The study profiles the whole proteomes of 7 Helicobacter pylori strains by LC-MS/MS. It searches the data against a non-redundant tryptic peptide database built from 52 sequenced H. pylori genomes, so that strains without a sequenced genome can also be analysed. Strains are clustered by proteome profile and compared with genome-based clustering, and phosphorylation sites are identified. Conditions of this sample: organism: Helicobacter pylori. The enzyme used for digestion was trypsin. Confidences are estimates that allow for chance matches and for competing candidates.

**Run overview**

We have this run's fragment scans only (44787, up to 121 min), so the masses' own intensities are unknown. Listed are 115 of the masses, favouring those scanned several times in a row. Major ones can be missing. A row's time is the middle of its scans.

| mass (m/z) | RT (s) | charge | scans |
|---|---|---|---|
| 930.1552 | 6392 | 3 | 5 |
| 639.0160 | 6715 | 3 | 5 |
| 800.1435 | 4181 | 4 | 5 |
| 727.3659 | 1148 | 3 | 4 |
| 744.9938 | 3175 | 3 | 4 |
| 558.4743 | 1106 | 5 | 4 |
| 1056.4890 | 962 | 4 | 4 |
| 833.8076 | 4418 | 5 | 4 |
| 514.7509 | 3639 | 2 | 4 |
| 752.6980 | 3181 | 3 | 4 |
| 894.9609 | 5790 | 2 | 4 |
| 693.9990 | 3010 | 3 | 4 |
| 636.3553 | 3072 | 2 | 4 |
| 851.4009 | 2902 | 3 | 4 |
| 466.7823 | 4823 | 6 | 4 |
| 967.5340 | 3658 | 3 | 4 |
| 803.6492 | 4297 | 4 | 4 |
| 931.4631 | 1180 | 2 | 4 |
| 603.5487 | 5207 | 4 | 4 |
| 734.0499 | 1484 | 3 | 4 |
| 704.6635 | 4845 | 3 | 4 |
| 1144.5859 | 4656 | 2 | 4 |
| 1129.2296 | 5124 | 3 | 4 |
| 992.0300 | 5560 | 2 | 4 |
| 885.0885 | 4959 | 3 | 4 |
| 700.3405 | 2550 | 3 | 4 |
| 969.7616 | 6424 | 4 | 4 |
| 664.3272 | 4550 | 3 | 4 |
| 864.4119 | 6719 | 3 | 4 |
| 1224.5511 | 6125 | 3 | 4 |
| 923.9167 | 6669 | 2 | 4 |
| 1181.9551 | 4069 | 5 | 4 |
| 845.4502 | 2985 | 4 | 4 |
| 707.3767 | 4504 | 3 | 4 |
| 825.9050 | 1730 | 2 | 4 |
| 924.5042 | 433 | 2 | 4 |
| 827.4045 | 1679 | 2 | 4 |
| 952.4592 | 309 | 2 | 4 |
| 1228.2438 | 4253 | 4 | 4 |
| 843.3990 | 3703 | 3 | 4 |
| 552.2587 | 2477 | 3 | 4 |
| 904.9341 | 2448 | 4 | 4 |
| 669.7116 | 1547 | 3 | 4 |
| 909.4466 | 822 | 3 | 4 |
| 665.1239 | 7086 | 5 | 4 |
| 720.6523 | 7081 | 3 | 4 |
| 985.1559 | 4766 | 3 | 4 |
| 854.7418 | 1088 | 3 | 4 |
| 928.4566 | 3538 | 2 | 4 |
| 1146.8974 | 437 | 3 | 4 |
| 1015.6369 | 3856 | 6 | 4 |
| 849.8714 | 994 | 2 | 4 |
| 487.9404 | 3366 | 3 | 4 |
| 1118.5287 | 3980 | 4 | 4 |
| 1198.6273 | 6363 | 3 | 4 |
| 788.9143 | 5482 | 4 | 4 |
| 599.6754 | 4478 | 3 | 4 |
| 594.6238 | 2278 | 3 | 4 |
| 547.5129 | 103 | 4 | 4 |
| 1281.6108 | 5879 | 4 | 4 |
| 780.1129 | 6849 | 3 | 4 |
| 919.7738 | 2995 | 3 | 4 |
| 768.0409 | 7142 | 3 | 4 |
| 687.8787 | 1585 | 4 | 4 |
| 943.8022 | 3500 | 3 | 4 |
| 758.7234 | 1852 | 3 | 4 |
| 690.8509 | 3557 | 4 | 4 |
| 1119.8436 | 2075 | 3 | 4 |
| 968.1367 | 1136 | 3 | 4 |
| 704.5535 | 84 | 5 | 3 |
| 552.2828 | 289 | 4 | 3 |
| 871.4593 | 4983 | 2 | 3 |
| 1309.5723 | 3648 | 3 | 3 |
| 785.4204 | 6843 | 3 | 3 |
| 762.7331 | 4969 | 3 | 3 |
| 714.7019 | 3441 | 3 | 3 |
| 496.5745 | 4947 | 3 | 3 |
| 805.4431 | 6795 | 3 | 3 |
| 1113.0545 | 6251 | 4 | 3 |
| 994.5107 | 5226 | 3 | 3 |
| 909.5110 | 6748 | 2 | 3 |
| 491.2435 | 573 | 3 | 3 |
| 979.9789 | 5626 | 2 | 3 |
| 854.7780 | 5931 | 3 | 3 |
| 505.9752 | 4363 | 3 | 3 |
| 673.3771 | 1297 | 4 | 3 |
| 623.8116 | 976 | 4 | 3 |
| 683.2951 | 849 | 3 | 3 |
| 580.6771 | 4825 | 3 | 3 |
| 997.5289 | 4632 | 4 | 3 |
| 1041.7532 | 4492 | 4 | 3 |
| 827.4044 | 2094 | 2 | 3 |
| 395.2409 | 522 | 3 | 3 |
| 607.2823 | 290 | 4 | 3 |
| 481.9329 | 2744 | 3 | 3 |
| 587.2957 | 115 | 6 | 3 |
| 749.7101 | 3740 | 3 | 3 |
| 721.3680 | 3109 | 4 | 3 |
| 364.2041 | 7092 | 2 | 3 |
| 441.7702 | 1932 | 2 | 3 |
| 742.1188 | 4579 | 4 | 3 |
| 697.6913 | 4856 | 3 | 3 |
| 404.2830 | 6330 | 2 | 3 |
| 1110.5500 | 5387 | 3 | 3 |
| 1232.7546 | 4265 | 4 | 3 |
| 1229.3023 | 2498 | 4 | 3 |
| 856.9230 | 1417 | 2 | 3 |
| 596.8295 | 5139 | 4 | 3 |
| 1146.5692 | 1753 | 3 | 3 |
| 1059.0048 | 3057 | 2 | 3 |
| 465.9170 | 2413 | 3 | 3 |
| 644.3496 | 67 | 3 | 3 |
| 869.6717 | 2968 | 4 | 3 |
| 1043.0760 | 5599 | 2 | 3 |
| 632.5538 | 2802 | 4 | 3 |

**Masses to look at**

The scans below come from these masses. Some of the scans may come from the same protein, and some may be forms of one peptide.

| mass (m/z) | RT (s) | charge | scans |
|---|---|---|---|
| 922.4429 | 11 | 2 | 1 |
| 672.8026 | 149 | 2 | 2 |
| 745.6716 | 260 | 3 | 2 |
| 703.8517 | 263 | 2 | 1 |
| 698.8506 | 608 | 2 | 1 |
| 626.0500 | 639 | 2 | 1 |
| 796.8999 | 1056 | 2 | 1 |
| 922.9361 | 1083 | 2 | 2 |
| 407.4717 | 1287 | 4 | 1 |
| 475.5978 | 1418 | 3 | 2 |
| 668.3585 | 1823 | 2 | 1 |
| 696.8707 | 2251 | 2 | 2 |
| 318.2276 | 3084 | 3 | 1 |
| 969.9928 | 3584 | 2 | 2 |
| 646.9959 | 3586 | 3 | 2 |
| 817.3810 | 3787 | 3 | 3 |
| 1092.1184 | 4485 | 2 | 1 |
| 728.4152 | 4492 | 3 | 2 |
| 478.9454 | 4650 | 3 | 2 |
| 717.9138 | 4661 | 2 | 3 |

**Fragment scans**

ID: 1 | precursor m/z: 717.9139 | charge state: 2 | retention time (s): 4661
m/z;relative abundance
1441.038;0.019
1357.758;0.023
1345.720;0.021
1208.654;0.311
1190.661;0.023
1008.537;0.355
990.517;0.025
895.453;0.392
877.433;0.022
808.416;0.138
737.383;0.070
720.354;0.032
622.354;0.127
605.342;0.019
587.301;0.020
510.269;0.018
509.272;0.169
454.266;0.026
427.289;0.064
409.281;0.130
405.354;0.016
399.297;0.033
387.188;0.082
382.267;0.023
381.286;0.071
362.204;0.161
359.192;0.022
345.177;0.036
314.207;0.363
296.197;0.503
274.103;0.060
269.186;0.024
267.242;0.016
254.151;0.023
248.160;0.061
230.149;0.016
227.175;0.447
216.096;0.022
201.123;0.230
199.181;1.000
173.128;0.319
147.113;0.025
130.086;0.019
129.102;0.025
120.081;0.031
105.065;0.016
Proposed sequence: LISILSADLFNTK
Estimated probability: 0.99
From: Uncharacterized protein (AA973_07015, A0A1A9HA58)
Interpreted peaks: 120.081 is immonium F | 129.102 is y1-H2O | 130.086 is y1-NH3 | 147.113 is y1 | 173.128 is int IS-CO | 199.181 is a2 | 201.123 is int IS | 216.096 is int NT | 227.175 is b2 | 230.149 is y2-H2O | 248.160 is y2 | 274.103 is int SAD | 296.197 is b3-H2O | 314.207 is b3 | 345.177 is y3-NH3 | 362.204 is y3 | 387.188 is int LSAD | 399.297 is a4 | 409.281 is b4-H2O | 427.289 is b4 | 509.272 is y4 | 622.354 is y5 | 720.354 is y6-NH3 | 737.383 is y6 | 808.416 is y7 | 895.453 is y8 | 990.517 is y9-H2O | 1008.537 is y9 | 1208.654 is y11

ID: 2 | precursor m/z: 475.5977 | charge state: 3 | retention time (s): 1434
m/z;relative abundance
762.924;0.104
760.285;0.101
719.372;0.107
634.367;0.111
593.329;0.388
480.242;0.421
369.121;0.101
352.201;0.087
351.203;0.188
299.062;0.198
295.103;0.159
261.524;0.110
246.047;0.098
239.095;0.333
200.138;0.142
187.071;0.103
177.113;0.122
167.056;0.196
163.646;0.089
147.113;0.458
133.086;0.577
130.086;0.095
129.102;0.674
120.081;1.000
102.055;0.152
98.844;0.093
Proposed sequence: NIKFESLIEGFK
Estimated probability: 0.90
From: Cag pathogenicity island protein virB11 (virB11, A0A2Z5W9D4)
Interpreted peaks: 102.055 is immonium E | 120.081 is immonium F | 129.102 is y1-H2O | 130.086 is y1-NH3 | 147.113 is y1 | 187.071 is int EG | 200.138 is a2 | 351.203 is y3 | 480.242 is y4 | 593.329 is y5 | 719.372 is b6

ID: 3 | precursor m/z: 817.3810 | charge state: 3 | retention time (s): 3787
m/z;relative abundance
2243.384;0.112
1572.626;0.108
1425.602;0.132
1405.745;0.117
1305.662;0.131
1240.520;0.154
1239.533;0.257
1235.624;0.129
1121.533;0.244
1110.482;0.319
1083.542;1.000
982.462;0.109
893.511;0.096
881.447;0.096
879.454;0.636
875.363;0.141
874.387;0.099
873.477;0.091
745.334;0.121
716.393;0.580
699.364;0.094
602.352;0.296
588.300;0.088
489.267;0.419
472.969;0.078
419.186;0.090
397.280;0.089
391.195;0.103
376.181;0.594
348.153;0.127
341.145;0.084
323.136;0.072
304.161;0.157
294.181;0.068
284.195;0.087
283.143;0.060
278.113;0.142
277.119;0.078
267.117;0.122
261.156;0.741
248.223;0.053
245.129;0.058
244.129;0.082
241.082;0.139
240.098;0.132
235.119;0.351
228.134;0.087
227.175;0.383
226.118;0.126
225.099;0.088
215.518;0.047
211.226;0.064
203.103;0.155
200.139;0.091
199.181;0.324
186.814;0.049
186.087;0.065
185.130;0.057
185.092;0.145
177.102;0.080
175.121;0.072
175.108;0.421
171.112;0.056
Proposed sequence: TTYPHSFFEEQGFYNLLDNK
Estimated probability: 0.99
From: Cag pathogenicity island protein virB11 (virB11, A0A2Z5W9D4)
Interpreted peaks: 175.108 is a2 | 185.092 is b2-H2O | 186.087 is int QG | 199.181 is int LL-CO | 200.139 is int NL-CO | 203.103 is b2 | 225.099 is int HS | 227.175 is int LL | 228.134 is int NL | 235.119 is int PH | 244.129 is y2-NH3 | 261.156 is y2 | 277.119 is int FE | 278.113 is int YN | 348.153 is b3-H2O | 376.181 is y3 | 391.195 is int YNL | 489.267 is y4 | 602.352 is y5 | 699.364 is y6-NH3 | 716.393 is y6 | 745.334 is int PHSFFE | 879.454 is y7 | 1083.542 is y9 | 1110.482 is b9 | 1239.533 is b10

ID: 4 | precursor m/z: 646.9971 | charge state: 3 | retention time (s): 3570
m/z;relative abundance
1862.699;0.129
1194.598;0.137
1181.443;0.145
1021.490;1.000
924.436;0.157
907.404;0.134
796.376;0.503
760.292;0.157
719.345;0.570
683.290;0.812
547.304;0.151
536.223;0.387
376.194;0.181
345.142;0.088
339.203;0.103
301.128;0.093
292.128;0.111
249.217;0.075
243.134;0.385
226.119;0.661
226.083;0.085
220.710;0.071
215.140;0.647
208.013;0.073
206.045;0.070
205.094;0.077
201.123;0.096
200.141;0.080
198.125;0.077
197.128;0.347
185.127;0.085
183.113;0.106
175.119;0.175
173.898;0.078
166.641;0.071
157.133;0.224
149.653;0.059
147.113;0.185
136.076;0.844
Proposed sequence: ELLSGFVTAPQIFC[Carbamidomethyl]SNR
Estimated probability: 0.99
From: COG3014 family protein (HG562_00110, A0AAE7PKV9)
Interpreted peaks: 175.119 is y1 | 183.113 is int LS-H2O | 198.125 is int PQ-CO | 201.123 is int LS | 215.140 is a2 | 226.119 is int PQ | 243.134 is b2 | 292.128 is int SGF | 339.203 is int PQI | 376.194 is y3 | 536.223 is y4 | 683.290 is y5 | 796.376 is y6 | 907.404 is y7-NH3 | 924.436 is y7 | 1021.490 is y8

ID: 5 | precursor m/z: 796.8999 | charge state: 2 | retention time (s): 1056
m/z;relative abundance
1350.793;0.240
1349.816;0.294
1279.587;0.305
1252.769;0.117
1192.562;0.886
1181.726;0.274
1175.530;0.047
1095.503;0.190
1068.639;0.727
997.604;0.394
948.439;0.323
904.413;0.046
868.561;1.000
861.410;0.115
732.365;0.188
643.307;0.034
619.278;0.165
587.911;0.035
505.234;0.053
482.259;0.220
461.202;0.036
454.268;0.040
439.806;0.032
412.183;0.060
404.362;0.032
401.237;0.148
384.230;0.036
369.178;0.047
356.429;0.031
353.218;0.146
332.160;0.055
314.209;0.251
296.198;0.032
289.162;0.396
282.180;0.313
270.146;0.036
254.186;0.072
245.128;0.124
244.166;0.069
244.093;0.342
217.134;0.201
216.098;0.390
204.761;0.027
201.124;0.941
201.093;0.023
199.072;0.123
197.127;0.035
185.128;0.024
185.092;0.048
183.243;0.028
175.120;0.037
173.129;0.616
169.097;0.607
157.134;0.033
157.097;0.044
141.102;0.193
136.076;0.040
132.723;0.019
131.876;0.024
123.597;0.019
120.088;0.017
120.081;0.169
Proposed sequence: SLLSPFSELNTDNR
Estimated probability: 0.99
From: Flagellar hook-basal body complex protein FliE (fliE, P67708)
Interpreted peaks: 120.081 is immonium F | 157.097 is int SP-CO | 173.129 is a2 | 175.120 is y1 | 185.092 is int SP | 201.124 is b2 | 216.098 is int NT | 217.134 is int PF-CO | 245.128 is int PF | 289.162 is y2 | 296.198 is b3-H2O | 314.209 is b3 | 332.160 is int SPF | 401.237 is b4 | 461.202 is int PFSE | 505.234 is y4 | 619.278 is y5 | 732.365 is y6 | 861.410 is y7 | 948.439 is y8 | 1095.503 is y9 | 1175.530 is y10-NH3 | 1192.562 is y10 | 1279.587 is y11

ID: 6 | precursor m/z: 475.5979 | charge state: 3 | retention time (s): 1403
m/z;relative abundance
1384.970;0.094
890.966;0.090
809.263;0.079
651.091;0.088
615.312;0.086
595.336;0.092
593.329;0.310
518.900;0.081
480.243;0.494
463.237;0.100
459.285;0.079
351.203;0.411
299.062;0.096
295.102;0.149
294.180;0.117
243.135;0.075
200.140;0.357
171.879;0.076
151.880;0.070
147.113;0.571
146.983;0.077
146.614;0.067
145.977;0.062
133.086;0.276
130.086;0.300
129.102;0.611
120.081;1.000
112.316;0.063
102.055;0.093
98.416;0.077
The same precursor as scan 2. Recurring here: that scan's y1, y3, y4 and y5.
Proposed sequence: NIKFESLIEGFK
Estimated probability: 0.90
From: Cag pathogenicity island protein virB11 (virB11, A0A2Z5W9D4)
Interpreted peaks: 102.055 is immonium E | 120.081 is immonium F | 129.102 is y1-H2O | 130.086 is y1-NH3 | 147.113 is y1 | 200.140 is a2 | 243.135 is int IE | 294.180 is y2 | 351.203 is y3 | 480.243 is y4 | 593.329 is y5 | 615.312 is b5-NH3

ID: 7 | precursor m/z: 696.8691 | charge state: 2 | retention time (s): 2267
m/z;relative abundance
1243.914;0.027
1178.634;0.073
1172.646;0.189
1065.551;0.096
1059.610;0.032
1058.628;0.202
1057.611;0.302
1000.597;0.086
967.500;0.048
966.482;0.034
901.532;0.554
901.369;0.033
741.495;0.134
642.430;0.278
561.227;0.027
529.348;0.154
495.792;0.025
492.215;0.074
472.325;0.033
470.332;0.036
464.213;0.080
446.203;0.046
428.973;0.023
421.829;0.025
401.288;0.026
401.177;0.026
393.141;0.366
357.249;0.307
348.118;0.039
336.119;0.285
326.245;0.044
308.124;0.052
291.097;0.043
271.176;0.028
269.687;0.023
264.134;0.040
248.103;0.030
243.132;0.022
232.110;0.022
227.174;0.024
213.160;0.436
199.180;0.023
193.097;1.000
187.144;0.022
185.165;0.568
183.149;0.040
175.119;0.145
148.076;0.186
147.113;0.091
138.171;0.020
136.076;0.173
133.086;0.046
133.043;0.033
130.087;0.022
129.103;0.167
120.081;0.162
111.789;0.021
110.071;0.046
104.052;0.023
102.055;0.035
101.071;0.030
Proposed sequence: [Carbamidomethyl]-YDGVC[Carbamidomethyl]VLGAIIR
Estimated probability: 0.85
From: 6,7-dimethyl-8-ribityllumazine synthase (ribH, Q9ZN56)
Interpreted peaks: 133.043 is immonium C(cam) | 136.076 is immonium Y | 175.119 is y1 | 185.165 is int VL-CO | 193.097 is a1 | 199.180 is int II-CO | 213.160 is int VL | 227.174 is int II | 271.176 is y2-NH3 | 308.124 is a2 | 336.119 is b2 | 393.141 is b3 | 401.288 is y3 | 464.213 is a4 | 472.325 is y4 | 492.215 is b4 | 529.348 is y5 | 642.430 is y6 | 741.495 is y7 | 901.532 is y8 | 1000.597 is y9 | 1057.611 is y10 | 1172.646 is y11

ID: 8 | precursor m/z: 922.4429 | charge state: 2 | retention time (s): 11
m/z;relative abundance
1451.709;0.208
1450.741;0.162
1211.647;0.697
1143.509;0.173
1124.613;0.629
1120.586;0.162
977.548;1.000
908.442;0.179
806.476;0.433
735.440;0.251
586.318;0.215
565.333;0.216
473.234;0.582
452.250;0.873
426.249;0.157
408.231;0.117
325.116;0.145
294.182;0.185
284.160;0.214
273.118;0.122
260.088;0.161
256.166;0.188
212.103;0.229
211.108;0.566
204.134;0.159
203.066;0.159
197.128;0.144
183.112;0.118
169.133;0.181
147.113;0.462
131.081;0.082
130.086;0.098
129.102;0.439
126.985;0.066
Proposed sequence: SDGTNGTSFGNAGLISAFK
Estimated probability: 0.99
From: FAD-binding oxidoreductase (HG562_04740, A0AAE7PF12)
Interpreted peaks: 129.102 is y1-H2O | 130.086 is y1-NH3 | 147.113 is y1 | 203.066 is b2 | 260.088 is b3 | 273.118 is int GTN | 294.182 is y2 | 452.250 is y4 | 565.333 is y5 | 735.440 is y7 | 806.476 is y8 | 977.548 is y10 | 1124.613 is y11 | 1211.647 is y12

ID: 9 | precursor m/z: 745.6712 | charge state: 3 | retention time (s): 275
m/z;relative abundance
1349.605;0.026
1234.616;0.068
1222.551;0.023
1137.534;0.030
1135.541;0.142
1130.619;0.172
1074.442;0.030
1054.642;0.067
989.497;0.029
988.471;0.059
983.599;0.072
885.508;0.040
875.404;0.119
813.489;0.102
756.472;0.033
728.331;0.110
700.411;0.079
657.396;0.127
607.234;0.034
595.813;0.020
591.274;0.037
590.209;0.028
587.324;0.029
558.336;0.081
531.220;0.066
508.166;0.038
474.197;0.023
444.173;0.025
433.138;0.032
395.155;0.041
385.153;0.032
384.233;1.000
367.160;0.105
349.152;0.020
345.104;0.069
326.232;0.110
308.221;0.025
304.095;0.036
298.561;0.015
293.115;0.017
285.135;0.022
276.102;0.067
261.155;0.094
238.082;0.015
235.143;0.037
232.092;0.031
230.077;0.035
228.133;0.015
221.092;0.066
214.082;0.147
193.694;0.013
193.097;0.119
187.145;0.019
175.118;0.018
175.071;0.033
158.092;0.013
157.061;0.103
Proposed sequence: SSGYVDNDYVFLFHNTDNK
Estimated probability: 0.99
From: Cytochrome c oxidase accessory protein CcoG (ccoG, A0AAW9KPD9)
Interpreted peaks: 157.061 is b2-H2O | 175.071 is b2 | 214.082 is b3-H2O | 232.092 is b3 | 261.155 is y2 | 345.104 is int DND | 367.160 is a4 | 395.155 is b4 | 444.173 is int VDND | 508.166 is int DNDY | 591.274 is y5 | 728.331 is y6 | 875.404 is y7 | 988.471 is y8 | 1135.541 is y9 | 1234.616 is y10

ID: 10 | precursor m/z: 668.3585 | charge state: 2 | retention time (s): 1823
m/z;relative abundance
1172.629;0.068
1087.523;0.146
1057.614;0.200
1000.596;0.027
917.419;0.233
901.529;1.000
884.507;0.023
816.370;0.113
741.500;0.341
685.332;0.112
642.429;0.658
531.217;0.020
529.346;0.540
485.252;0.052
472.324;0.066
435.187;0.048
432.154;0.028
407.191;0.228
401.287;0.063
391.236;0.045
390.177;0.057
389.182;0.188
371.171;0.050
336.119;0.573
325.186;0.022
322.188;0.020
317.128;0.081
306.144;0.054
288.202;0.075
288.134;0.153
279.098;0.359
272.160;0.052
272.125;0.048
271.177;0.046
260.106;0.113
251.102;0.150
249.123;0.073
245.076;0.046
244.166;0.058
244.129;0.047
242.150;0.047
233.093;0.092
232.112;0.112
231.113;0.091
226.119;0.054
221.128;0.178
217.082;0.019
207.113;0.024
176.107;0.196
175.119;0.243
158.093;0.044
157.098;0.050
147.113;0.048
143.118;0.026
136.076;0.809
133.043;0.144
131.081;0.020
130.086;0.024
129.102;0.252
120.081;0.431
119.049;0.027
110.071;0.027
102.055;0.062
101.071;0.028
Relative to scan 7, the neutral mass is about 57.02 Da lighter. The peaks in common include scan 7's y3, y4, y5, y6, y7, y8, y9 and y10. Moved by the same mass: scan 7's b2 to 279.098, b3 to 336.119, b4 to 435.187.
Proposed sequence: YDGVC[Carbamidomethyl]VLGAIIR
Estimated probability: 0.99
From: 6,7-dimethyl-8-ribityllumazine synthase (ribH, Q9ZN56)
Interpreted peaks: 129.102 is int GV-CO | 133.043 is immonium C(cam) | 136.076 is immonium Y | 157.098 is int GV | 158.093 is y1-NH3 | 175.119 is y1 | 232.112 is int VC[Carbamidomethyl]-CO | 242.150 is int LGA | 251.102 is a2 | 260.106 is int VC[Carbamidomethyl] | 271.177 is y2-NH3 | 272.125 is int DGV | 279.098 is b2 | 288.202 is y2 | 317.128 is int GVC[Carbamidomethyl] | 336.119 is b3 | 401.287 is y3 | 407.191 is a4 | 432.154 is int DGVC[Carbamidomethyl] | 435.187 is b4 | 472.324 is y4 | 529.346 is y5 | 642.429 is y6 | 741.500 is y7 | 884.507 is y8-NH3 | 901.529 is y8 | 917.419 is b9-H2O | 1000.596 is y9 | 1057.614 is y10

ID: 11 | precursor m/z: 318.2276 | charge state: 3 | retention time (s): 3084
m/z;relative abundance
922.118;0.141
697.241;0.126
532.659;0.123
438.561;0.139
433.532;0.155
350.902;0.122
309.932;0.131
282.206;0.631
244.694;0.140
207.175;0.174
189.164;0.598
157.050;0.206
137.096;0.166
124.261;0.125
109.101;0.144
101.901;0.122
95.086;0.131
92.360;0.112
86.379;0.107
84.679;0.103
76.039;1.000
Proposed sequence: no confident match

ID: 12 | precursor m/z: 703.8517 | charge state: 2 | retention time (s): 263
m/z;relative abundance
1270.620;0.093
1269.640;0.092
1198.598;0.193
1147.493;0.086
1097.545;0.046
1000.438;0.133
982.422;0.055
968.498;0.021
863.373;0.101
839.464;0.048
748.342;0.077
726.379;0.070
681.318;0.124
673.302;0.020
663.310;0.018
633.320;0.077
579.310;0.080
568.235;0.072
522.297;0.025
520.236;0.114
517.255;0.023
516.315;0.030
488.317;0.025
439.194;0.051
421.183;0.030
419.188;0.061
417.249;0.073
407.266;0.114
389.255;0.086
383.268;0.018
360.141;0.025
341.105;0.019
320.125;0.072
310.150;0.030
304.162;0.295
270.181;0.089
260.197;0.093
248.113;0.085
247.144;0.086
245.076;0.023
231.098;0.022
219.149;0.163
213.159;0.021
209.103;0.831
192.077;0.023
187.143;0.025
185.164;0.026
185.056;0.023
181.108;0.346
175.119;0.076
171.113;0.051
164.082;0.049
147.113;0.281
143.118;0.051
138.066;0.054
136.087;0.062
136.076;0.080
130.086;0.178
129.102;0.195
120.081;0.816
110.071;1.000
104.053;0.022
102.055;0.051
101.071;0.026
Proposed sequence: HATEELFGDFLK
Estimated probability: 0.99
From: Cag pathogenicity island protein virB11 (virB11, A0A2Z5W9D4)
Interpreted peaks: 102.055 is immonium E | 110.071 is immonium H | 120.081 is immonium F | 129.102 is y1-H2O | 130.086 is y1-NH3 | 147.113 is y1 | 181.108 is a2 | 209.103 is b2 | 231.098 is int TE | 260.197 is y2 | 310.150 is b3 | 320.125 is int FGD | 360.141 is int TEE | 389.255 is y3-H2O | 407.266 is y3 | 421.183 is b4-H2O | 439.194 is b4 | 522.297 is y4 | 568.235 is b5 | 579.310 is y5 | 663.310 is b6-H2O | 681.318 is b6 | 726.379 is y6 | 839.464 is y7 | 968.498 is y8 | 982.422 is b9-H2O | 1000.438 is b9 | 1097.545 is y9 | 1147.493 is b10 | 1198.598 is y10 | 1269.640 is y11

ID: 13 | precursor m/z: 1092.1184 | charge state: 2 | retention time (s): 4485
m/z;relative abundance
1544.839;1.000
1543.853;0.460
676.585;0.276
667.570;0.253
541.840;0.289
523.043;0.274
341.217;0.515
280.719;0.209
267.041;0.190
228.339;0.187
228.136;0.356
Proposed sequence: VQIVLSPVTVNDETISISIR
Estimated probability: 0.60
From: Cag pathogenicity island protein virB11 (virB11, A0A2Z5W9D4), if the peptide is right
Interpreted peaks: 228.136 is b2 | 341.217 is b3 | 1543.853 is y14

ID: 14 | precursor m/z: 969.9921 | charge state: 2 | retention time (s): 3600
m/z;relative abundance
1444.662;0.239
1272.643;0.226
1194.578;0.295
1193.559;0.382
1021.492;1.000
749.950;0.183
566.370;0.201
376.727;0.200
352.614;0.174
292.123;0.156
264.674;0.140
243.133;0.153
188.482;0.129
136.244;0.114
Proposed sequence: ELLSGFVTAPQIFC[Carbamidomethyl]SNR
Estimated probability: 0.60
From: COG3014 family protein (HG562_00110, A0AAE7PKV9), if the peptide is right
Interpreted peaks: 243.133 is b2 | 1021.492 is y8 | 1193.559 is y10

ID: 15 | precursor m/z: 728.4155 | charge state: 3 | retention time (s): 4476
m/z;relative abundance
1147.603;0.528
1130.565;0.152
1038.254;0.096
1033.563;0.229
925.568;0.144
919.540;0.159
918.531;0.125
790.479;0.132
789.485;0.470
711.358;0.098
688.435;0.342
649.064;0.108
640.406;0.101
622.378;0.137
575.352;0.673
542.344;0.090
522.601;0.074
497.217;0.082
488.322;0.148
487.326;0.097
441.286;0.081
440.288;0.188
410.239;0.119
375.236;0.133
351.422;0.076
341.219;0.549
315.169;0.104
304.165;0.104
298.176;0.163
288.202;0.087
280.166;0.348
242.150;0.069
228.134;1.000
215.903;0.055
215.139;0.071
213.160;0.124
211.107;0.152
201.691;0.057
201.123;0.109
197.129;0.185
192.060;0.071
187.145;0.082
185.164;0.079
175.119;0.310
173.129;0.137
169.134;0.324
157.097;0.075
Proposed sequence: VQIVLSPVTVNDETISISIR
Estimated probability: 0.99
From: Cag pathogenicity island protein virB11 (virB11, A0A2Z5W9D4)
Interpreted peaks: 169.134 is int PV-CO | 173.129 is int LS-CO | 175.119 is y1 | 185.164 is int IV-CO | 187.145 is int TI-CO | 197.129 is int PV | 201.123 is int LS | 211.107 is b2-NH3 | 213.160 is int IV | 215.139 is int TI | 228.134 is b2 | 242.150 is int QI | 280.166 is int LSP-H2O | 288.202 is y2 | 298.176 is int LSP | 315.169 is int TVN | 341.219 is b3 | 375.236 is y3 | 440.288 is b4 | 488.322 is y4 | 575.352 is y5 | 640.406 is b6 | 688.435 is y6 | 789.485 is y7 | 918.531 is y8 | 1033.563 is y9 | 1130.565 is y10-NH3 | 1147.603 is y10

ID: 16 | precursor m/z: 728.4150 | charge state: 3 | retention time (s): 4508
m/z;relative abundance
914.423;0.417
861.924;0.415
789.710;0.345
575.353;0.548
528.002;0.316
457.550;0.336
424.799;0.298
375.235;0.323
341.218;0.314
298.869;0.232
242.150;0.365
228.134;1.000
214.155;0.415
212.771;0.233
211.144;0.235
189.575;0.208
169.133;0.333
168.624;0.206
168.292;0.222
Same precursor as scan 15. The peaks in common include that scan's b2, b3, y3 and y5.
Proposed sequence: VQIVLSPVTVNDETISISIR
Estimated probability: 0.60
From: Cag pathogenicity island protein virB11 (virB11, A0A2Z5W9D4), if the peptide is right
Interpreted peaks: 228.134 is b2 | 341.218 is b3 | 375.235 is y3 | 575.353 is y5

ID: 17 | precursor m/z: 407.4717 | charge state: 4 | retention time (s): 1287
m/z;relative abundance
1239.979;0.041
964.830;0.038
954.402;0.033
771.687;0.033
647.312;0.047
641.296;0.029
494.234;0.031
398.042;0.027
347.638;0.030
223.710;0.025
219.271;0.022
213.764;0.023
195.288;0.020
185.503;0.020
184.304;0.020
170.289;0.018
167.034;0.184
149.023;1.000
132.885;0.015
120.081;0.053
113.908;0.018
Proposed sequence: IDGAHLFLISFEHK
Estimated probability: 0.60
From: Cytochrome c oxidase accessory protein CcoG (ccoG, A0AAW9KPD9), if the peptide is right
Interpreted peaks: 120.081 is immonium F | 494.234 is b5 | 647.312 is y5

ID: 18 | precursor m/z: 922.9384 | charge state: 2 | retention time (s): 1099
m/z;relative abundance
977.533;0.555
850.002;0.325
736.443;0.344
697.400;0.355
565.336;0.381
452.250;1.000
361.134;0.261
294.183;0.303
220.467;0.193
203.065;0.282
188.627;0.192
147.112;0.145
Compared with scan 8, the neutral mass is about 0.99 Da heavier. The peaks in common include that scan's b2, y1, y2, y4, y5 and y10.
Proposed sequence: SDGTN[Deamidated]GTSFGNAGLISAFK
Estimated probability: 0.90
From: FAD-binding oxidoreductase (HG562_04740, A0AAE7PF12)
Interpreted peaks: 147.112 is y1 | 203.065 is b2 | 294.183 is y2 | 361.134 is b4 | 452.250 is y4 | 565.336 is y5 | 977.533 is y10

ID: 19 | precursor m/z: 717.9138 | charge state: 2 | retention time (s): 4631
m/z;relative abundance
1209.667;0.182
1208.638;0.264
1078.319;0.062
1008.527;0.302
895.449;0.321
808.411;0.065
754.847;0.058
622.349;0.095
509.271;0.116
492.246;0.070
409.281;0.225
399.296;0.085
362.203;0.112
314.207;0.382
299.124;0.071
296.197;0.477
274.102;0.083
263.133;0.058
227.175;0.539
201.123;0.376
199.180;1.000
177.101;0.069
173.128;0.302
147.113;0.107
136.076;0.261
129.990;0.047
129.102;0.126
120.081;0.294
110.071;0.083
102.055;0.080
Same precursor as scan 1. Shared peaks include scan 1's y1, y3, y4, y5, y7, y8, y9 and y11.
Proposed sequence: LISILSADLFNTK
Estimated probability: 0.99
From: Uncharacterized protein (AA973_07015, A0A1A9HA58)
Interpreted peaks: 120.081 is immonium F | 129.102 is y1-H2O | 147.113 is y1 | 173.128 is int IS-CO | 199.180 is a2 | 201.123 is int IS | 227.175 is b2 | 274.102 is int SAD | 296.197 is b3-H2O | 314.207 is b3 | 362.203 is y3 | 409.281 is b4-H2O | 492.246 is y4-NH3 | 509.271 is y4 | 622.349 is y5 | 808.411 is y7 | 895.449 is y8 | 1008.527 is y9 | 1208.638 is y11

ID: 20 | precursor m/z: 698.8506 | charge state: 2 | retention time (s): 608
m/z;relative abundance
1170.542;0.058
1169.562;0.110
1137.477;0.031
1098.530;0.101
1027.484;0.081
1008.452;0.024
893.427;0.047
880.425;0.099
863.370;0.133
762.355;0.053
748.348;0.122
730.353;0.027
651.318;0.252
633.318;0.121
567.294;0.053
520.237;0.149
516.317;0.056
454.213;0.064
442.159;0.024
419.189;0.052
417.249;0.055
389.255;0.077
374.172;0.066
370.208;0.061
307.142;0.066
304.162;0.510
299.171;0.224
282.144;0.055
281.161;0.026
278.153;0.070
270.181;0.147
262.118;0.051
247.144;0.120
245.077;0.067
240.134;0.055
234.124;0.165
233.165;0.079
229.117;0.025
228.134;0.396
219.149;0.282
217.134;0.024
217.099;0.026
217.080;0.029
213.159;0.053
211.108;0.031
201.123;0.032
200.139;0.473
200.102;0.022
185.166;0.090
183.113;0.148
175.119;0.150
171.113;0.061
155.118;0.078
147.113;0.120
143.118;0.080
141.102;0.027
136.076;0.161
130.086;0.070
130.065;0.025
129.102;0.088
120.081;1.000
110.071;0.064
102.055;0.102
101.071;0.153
Proposed sequence: NLAAFTQPFEMK
Estimated probability: 0.99
From: FAD-binding oxidoreductase (HG562_04740, A0AAE7PF12)
Interpreted peaks: 101.071 is immonium Q | 102.055 is immonium E | 120.081 is immonium F | 129.102 is y1-H2O | 130.086 is y1-NH3 | 147.113 is y1 | 200.139 is a2 | 211.108 is b2-NH3 | 228.134 is b2 | 278.153 is y2 | 281.161 is b3-H2O | 282.144 is b3-NH3 | 299.171 is b3 | 370.208 is b4 | 374.172 is int PFE | 651.318 is y5 | 762.355 is y6-NH3 | 880.425 is y7 | 1027.484 is y8 | 1098.530 is y9 | 1169.562 is y10
Looks chimeric with: FVGLVIDEDNQDDLTDER (3+), giving 175.119 is y1 | 247.144 is b2 | 304.162 is y2 | 417.249 is b4 | 419.189 is y3 | 516.317 is b5 | 520.237 is y4 | 633.318 is y5 | 748.348 is y6 | 863.370 is y7

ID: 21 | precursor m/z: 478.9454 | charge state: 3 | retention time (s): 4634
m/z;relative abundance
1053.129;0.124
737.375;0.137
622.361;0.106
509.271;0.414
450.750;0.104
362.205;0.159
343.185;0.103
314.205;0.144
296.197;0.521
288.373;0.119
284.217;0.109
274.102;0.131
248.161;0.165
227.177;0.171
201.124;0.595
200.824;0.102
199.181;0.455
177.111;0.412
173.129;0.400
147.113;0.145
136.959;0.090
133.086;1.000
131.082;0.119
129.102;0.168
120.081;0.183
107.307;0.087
The same neutral mass as scan 1, in a different charge state and at about the same time. Shared peaks include that scan's b2, b3, y1, y2, y3, y4, y5 and y6.
Proposed sequence: LISILSADLFNTK
Estimated probability: 0.99
From: Uncharacterized protein (AA973_07015, A0A1A9HA58)
Interpreted peaks: 120.081 is immonium F | 129.102 is y1-H2O | 147.113 is y1 | 173.129 is int IS-CO | 199.181 is a2 | 201.124 is int IS | 227.177 is b2 | 248.161 is y2 | 274.102 is int SAD | 296.197 is b3-H2O | 314.205 is b3 | 362.205 is y3 | 509.271 is y4 | 622.361 is y5 | 737.375 is y6

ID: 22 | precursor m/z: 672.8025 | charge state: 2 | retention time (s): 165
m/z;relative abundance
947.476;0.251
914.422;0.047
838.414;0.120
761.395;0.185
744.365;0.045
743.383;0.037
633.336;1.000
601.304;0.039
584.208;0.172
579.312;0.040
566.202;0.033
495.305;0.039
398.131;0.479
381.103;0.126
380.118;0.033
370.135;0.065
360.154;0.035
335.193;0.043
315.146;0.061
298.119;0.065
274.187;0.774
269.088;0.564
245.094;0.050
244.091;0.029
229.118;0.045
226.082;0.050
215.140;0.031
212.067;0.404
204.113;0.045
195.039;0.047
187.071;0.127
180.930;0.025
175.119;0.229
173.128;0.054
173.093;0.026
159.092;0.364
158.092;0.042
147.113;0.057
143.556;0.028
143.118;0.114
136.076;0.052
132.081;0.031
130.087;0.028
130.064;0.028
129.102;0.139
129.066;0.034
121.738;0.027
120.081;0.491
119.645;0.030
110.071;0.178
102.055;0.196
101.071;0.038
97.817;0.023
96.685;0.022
Proposed sequence: N[Ammonia-loss]NGEWQPFDVR
Estimated probability: 0.35
Lower-ranked matches: NN[Ammonia-loss]GEWQPFDVR (confidence 0.35)
Same sequence; the site is what is uncertain.
From: Cag pathogenicity island protein virB11 (virB11, A0A2Z5W9D4), if the peptide is right
Interpreted peaks (first sequence): 101.071 is immonium Q | 102.055 is immonium E | 120.081 is immonium F | 158.092 is y1-NH3 | 159.092 is immonium W | 175.119 is y1 | 187.071 is int GE | 195.039 is b2-NH3 | 212.067 is b2 | 269.088 is b3 | 274.187 is y2 | 315.146 is int WQ | 360.154 is int PFD | 370.135 is a4 | 380.118 is b4-H2O | 381.103 is b4-NH3 | 398.131 is b4 | 566.202 is b5-H2O | 584.208 is b5 | 633.336 is y5 | 743.383 is y6-H2O | 744.365 is y6-NH3 | 761.395 is y6 | 947.476 is y7

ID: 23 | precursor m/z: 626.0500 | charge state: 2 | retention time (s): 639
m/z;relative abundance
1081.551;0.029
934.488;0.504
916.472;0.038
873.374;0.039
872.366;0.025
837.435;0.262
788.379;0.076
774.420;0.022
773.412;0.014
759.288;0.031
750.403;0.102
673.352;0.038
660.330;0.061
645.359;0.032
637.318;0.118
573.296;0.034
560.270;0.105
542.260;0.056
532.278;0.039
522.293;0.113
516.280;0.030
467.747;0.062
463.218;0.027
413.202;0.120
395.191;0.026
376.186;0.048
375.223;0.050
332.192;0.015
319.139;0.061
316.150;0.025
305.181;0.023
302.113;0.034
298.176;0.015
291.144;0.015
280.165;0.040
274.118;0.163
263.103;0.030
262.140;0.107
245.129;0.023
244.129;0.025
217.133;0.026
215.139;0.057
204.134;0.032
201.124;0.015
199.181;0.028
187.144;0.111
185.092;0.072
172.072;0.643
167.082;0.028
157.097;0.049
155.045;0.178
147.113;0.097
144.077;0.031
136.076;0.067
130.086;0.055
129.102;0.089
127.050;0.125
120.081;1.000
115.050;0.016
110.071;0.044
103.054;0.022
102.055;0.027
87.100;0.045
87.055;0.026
Proposed sequence: unknown
Seems to contain ions of: GNFPSIDFIDK (2+), giving 147.113 is y1 | 172.072 is b2 | 262.140 is y2 | 319.139 is b3 | 375.223 is y3 | 522.293 is y4 | 637.318 is y5 | 750.403 is y6 | 837.435 is y7 | 934.488 is y8 | 1081.551 is y9

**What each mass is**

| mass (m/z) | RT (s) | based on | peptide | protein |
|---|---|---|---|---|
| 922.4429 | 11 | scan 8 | SDGTNGTSFGNAGLISAFK | FAD-binding oxidoreductase (A0AAE7PF12) |
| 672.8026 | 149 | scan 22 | N[Ammonia-loss]NGEWQPFDVR (only a guess) | virB11, if the peptide is right |
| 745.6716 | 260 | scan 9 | SSGYVDNDYVFLFHNTDNK | ccoG |
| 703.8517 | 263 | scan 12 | HATEELFGDFLK | virB11 |
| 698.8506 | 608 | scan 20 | NLAAFTQPFEMK | FAD-binding oxidoreductase (A0AAE7PF12) |
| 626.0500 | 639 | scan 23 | unlabelled | - |
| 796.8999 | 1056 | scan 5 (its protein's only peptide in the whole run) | SLLSPFSELNTDNR | fliE (rests on one peptide) |
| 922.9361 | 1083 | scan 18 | SDGTN[Deamidated]GTSFGNAGLISAFK | FAD-binding oxidoreductase (A0AAE7PF12) |
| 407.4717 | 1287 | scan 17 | IDGAHLFLISFEHK (uncertain) | ccoG, if the peptide is right |
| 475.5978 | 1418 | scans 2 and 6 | NIKFESLIEGFK | virB11 |
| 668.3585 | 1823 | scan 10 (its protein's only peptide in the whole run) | YDGVC[Carbamidomethyl]VLGAIIR | ribH (rests on one peptide) |
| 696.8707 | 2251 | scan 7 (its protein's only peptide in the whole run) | [Carbamidomethyl]-YDGVC[Carbamidomethyl]VLGAIIR | ribH (rests on one peptide) |
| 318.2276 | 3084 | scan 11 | unlabelled | - |
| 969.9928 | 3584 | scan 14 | ELLSGFVTAPQIFC[Carbamidomethyl]SNR (uncertain) | COG3014 family protein (A0AAE7PKV9), if the peptide is right |
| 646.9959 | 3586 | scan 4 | ELLSGFVTAPQIFC[Carbamidomethyl]SNR | COG3014 family protein (A0AAE7PKV9) |
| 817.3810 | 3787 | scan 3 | TTYPHSFFEEQGFYNLLDNK | virB11 |
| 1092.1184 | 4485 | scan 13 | VQIVLSPVTVNDETISISIR (uncertain) | virB11, if the peptide is right |
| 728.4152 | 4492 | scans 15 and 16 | VQIVLSPVTVNDETISISIR | virB11 |
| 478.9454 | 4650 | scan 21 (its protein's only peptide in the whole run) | LISILSADLFNTK | Uncharacterized protein (A0A1A9HA58) (rests on one peptide) |
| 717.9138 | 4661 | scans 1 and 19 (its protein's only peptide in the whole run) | LISILSADLFNTK | Uncharacterized protein (A0A1A9HA58) (rests on one peptide) |

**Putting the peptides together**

- Scans 2, 3, 6, 12 and 15: 4 peptides of Cag pathogenicity island protein virB11 (virB11, A0A2Z5W9D4). These scans cover residues 30-41, 114-133, 138-157 and 296-307 of its 330 residues. Scans 13, 16 and 22 may belong here too.
- Scans 8, 18 and 20: 2 peptides of FAD-binding oxidoreductase (HG562_04740, A0AAE7PF12). These scans cover residues 34-52 and 326-337 of its 410 residues.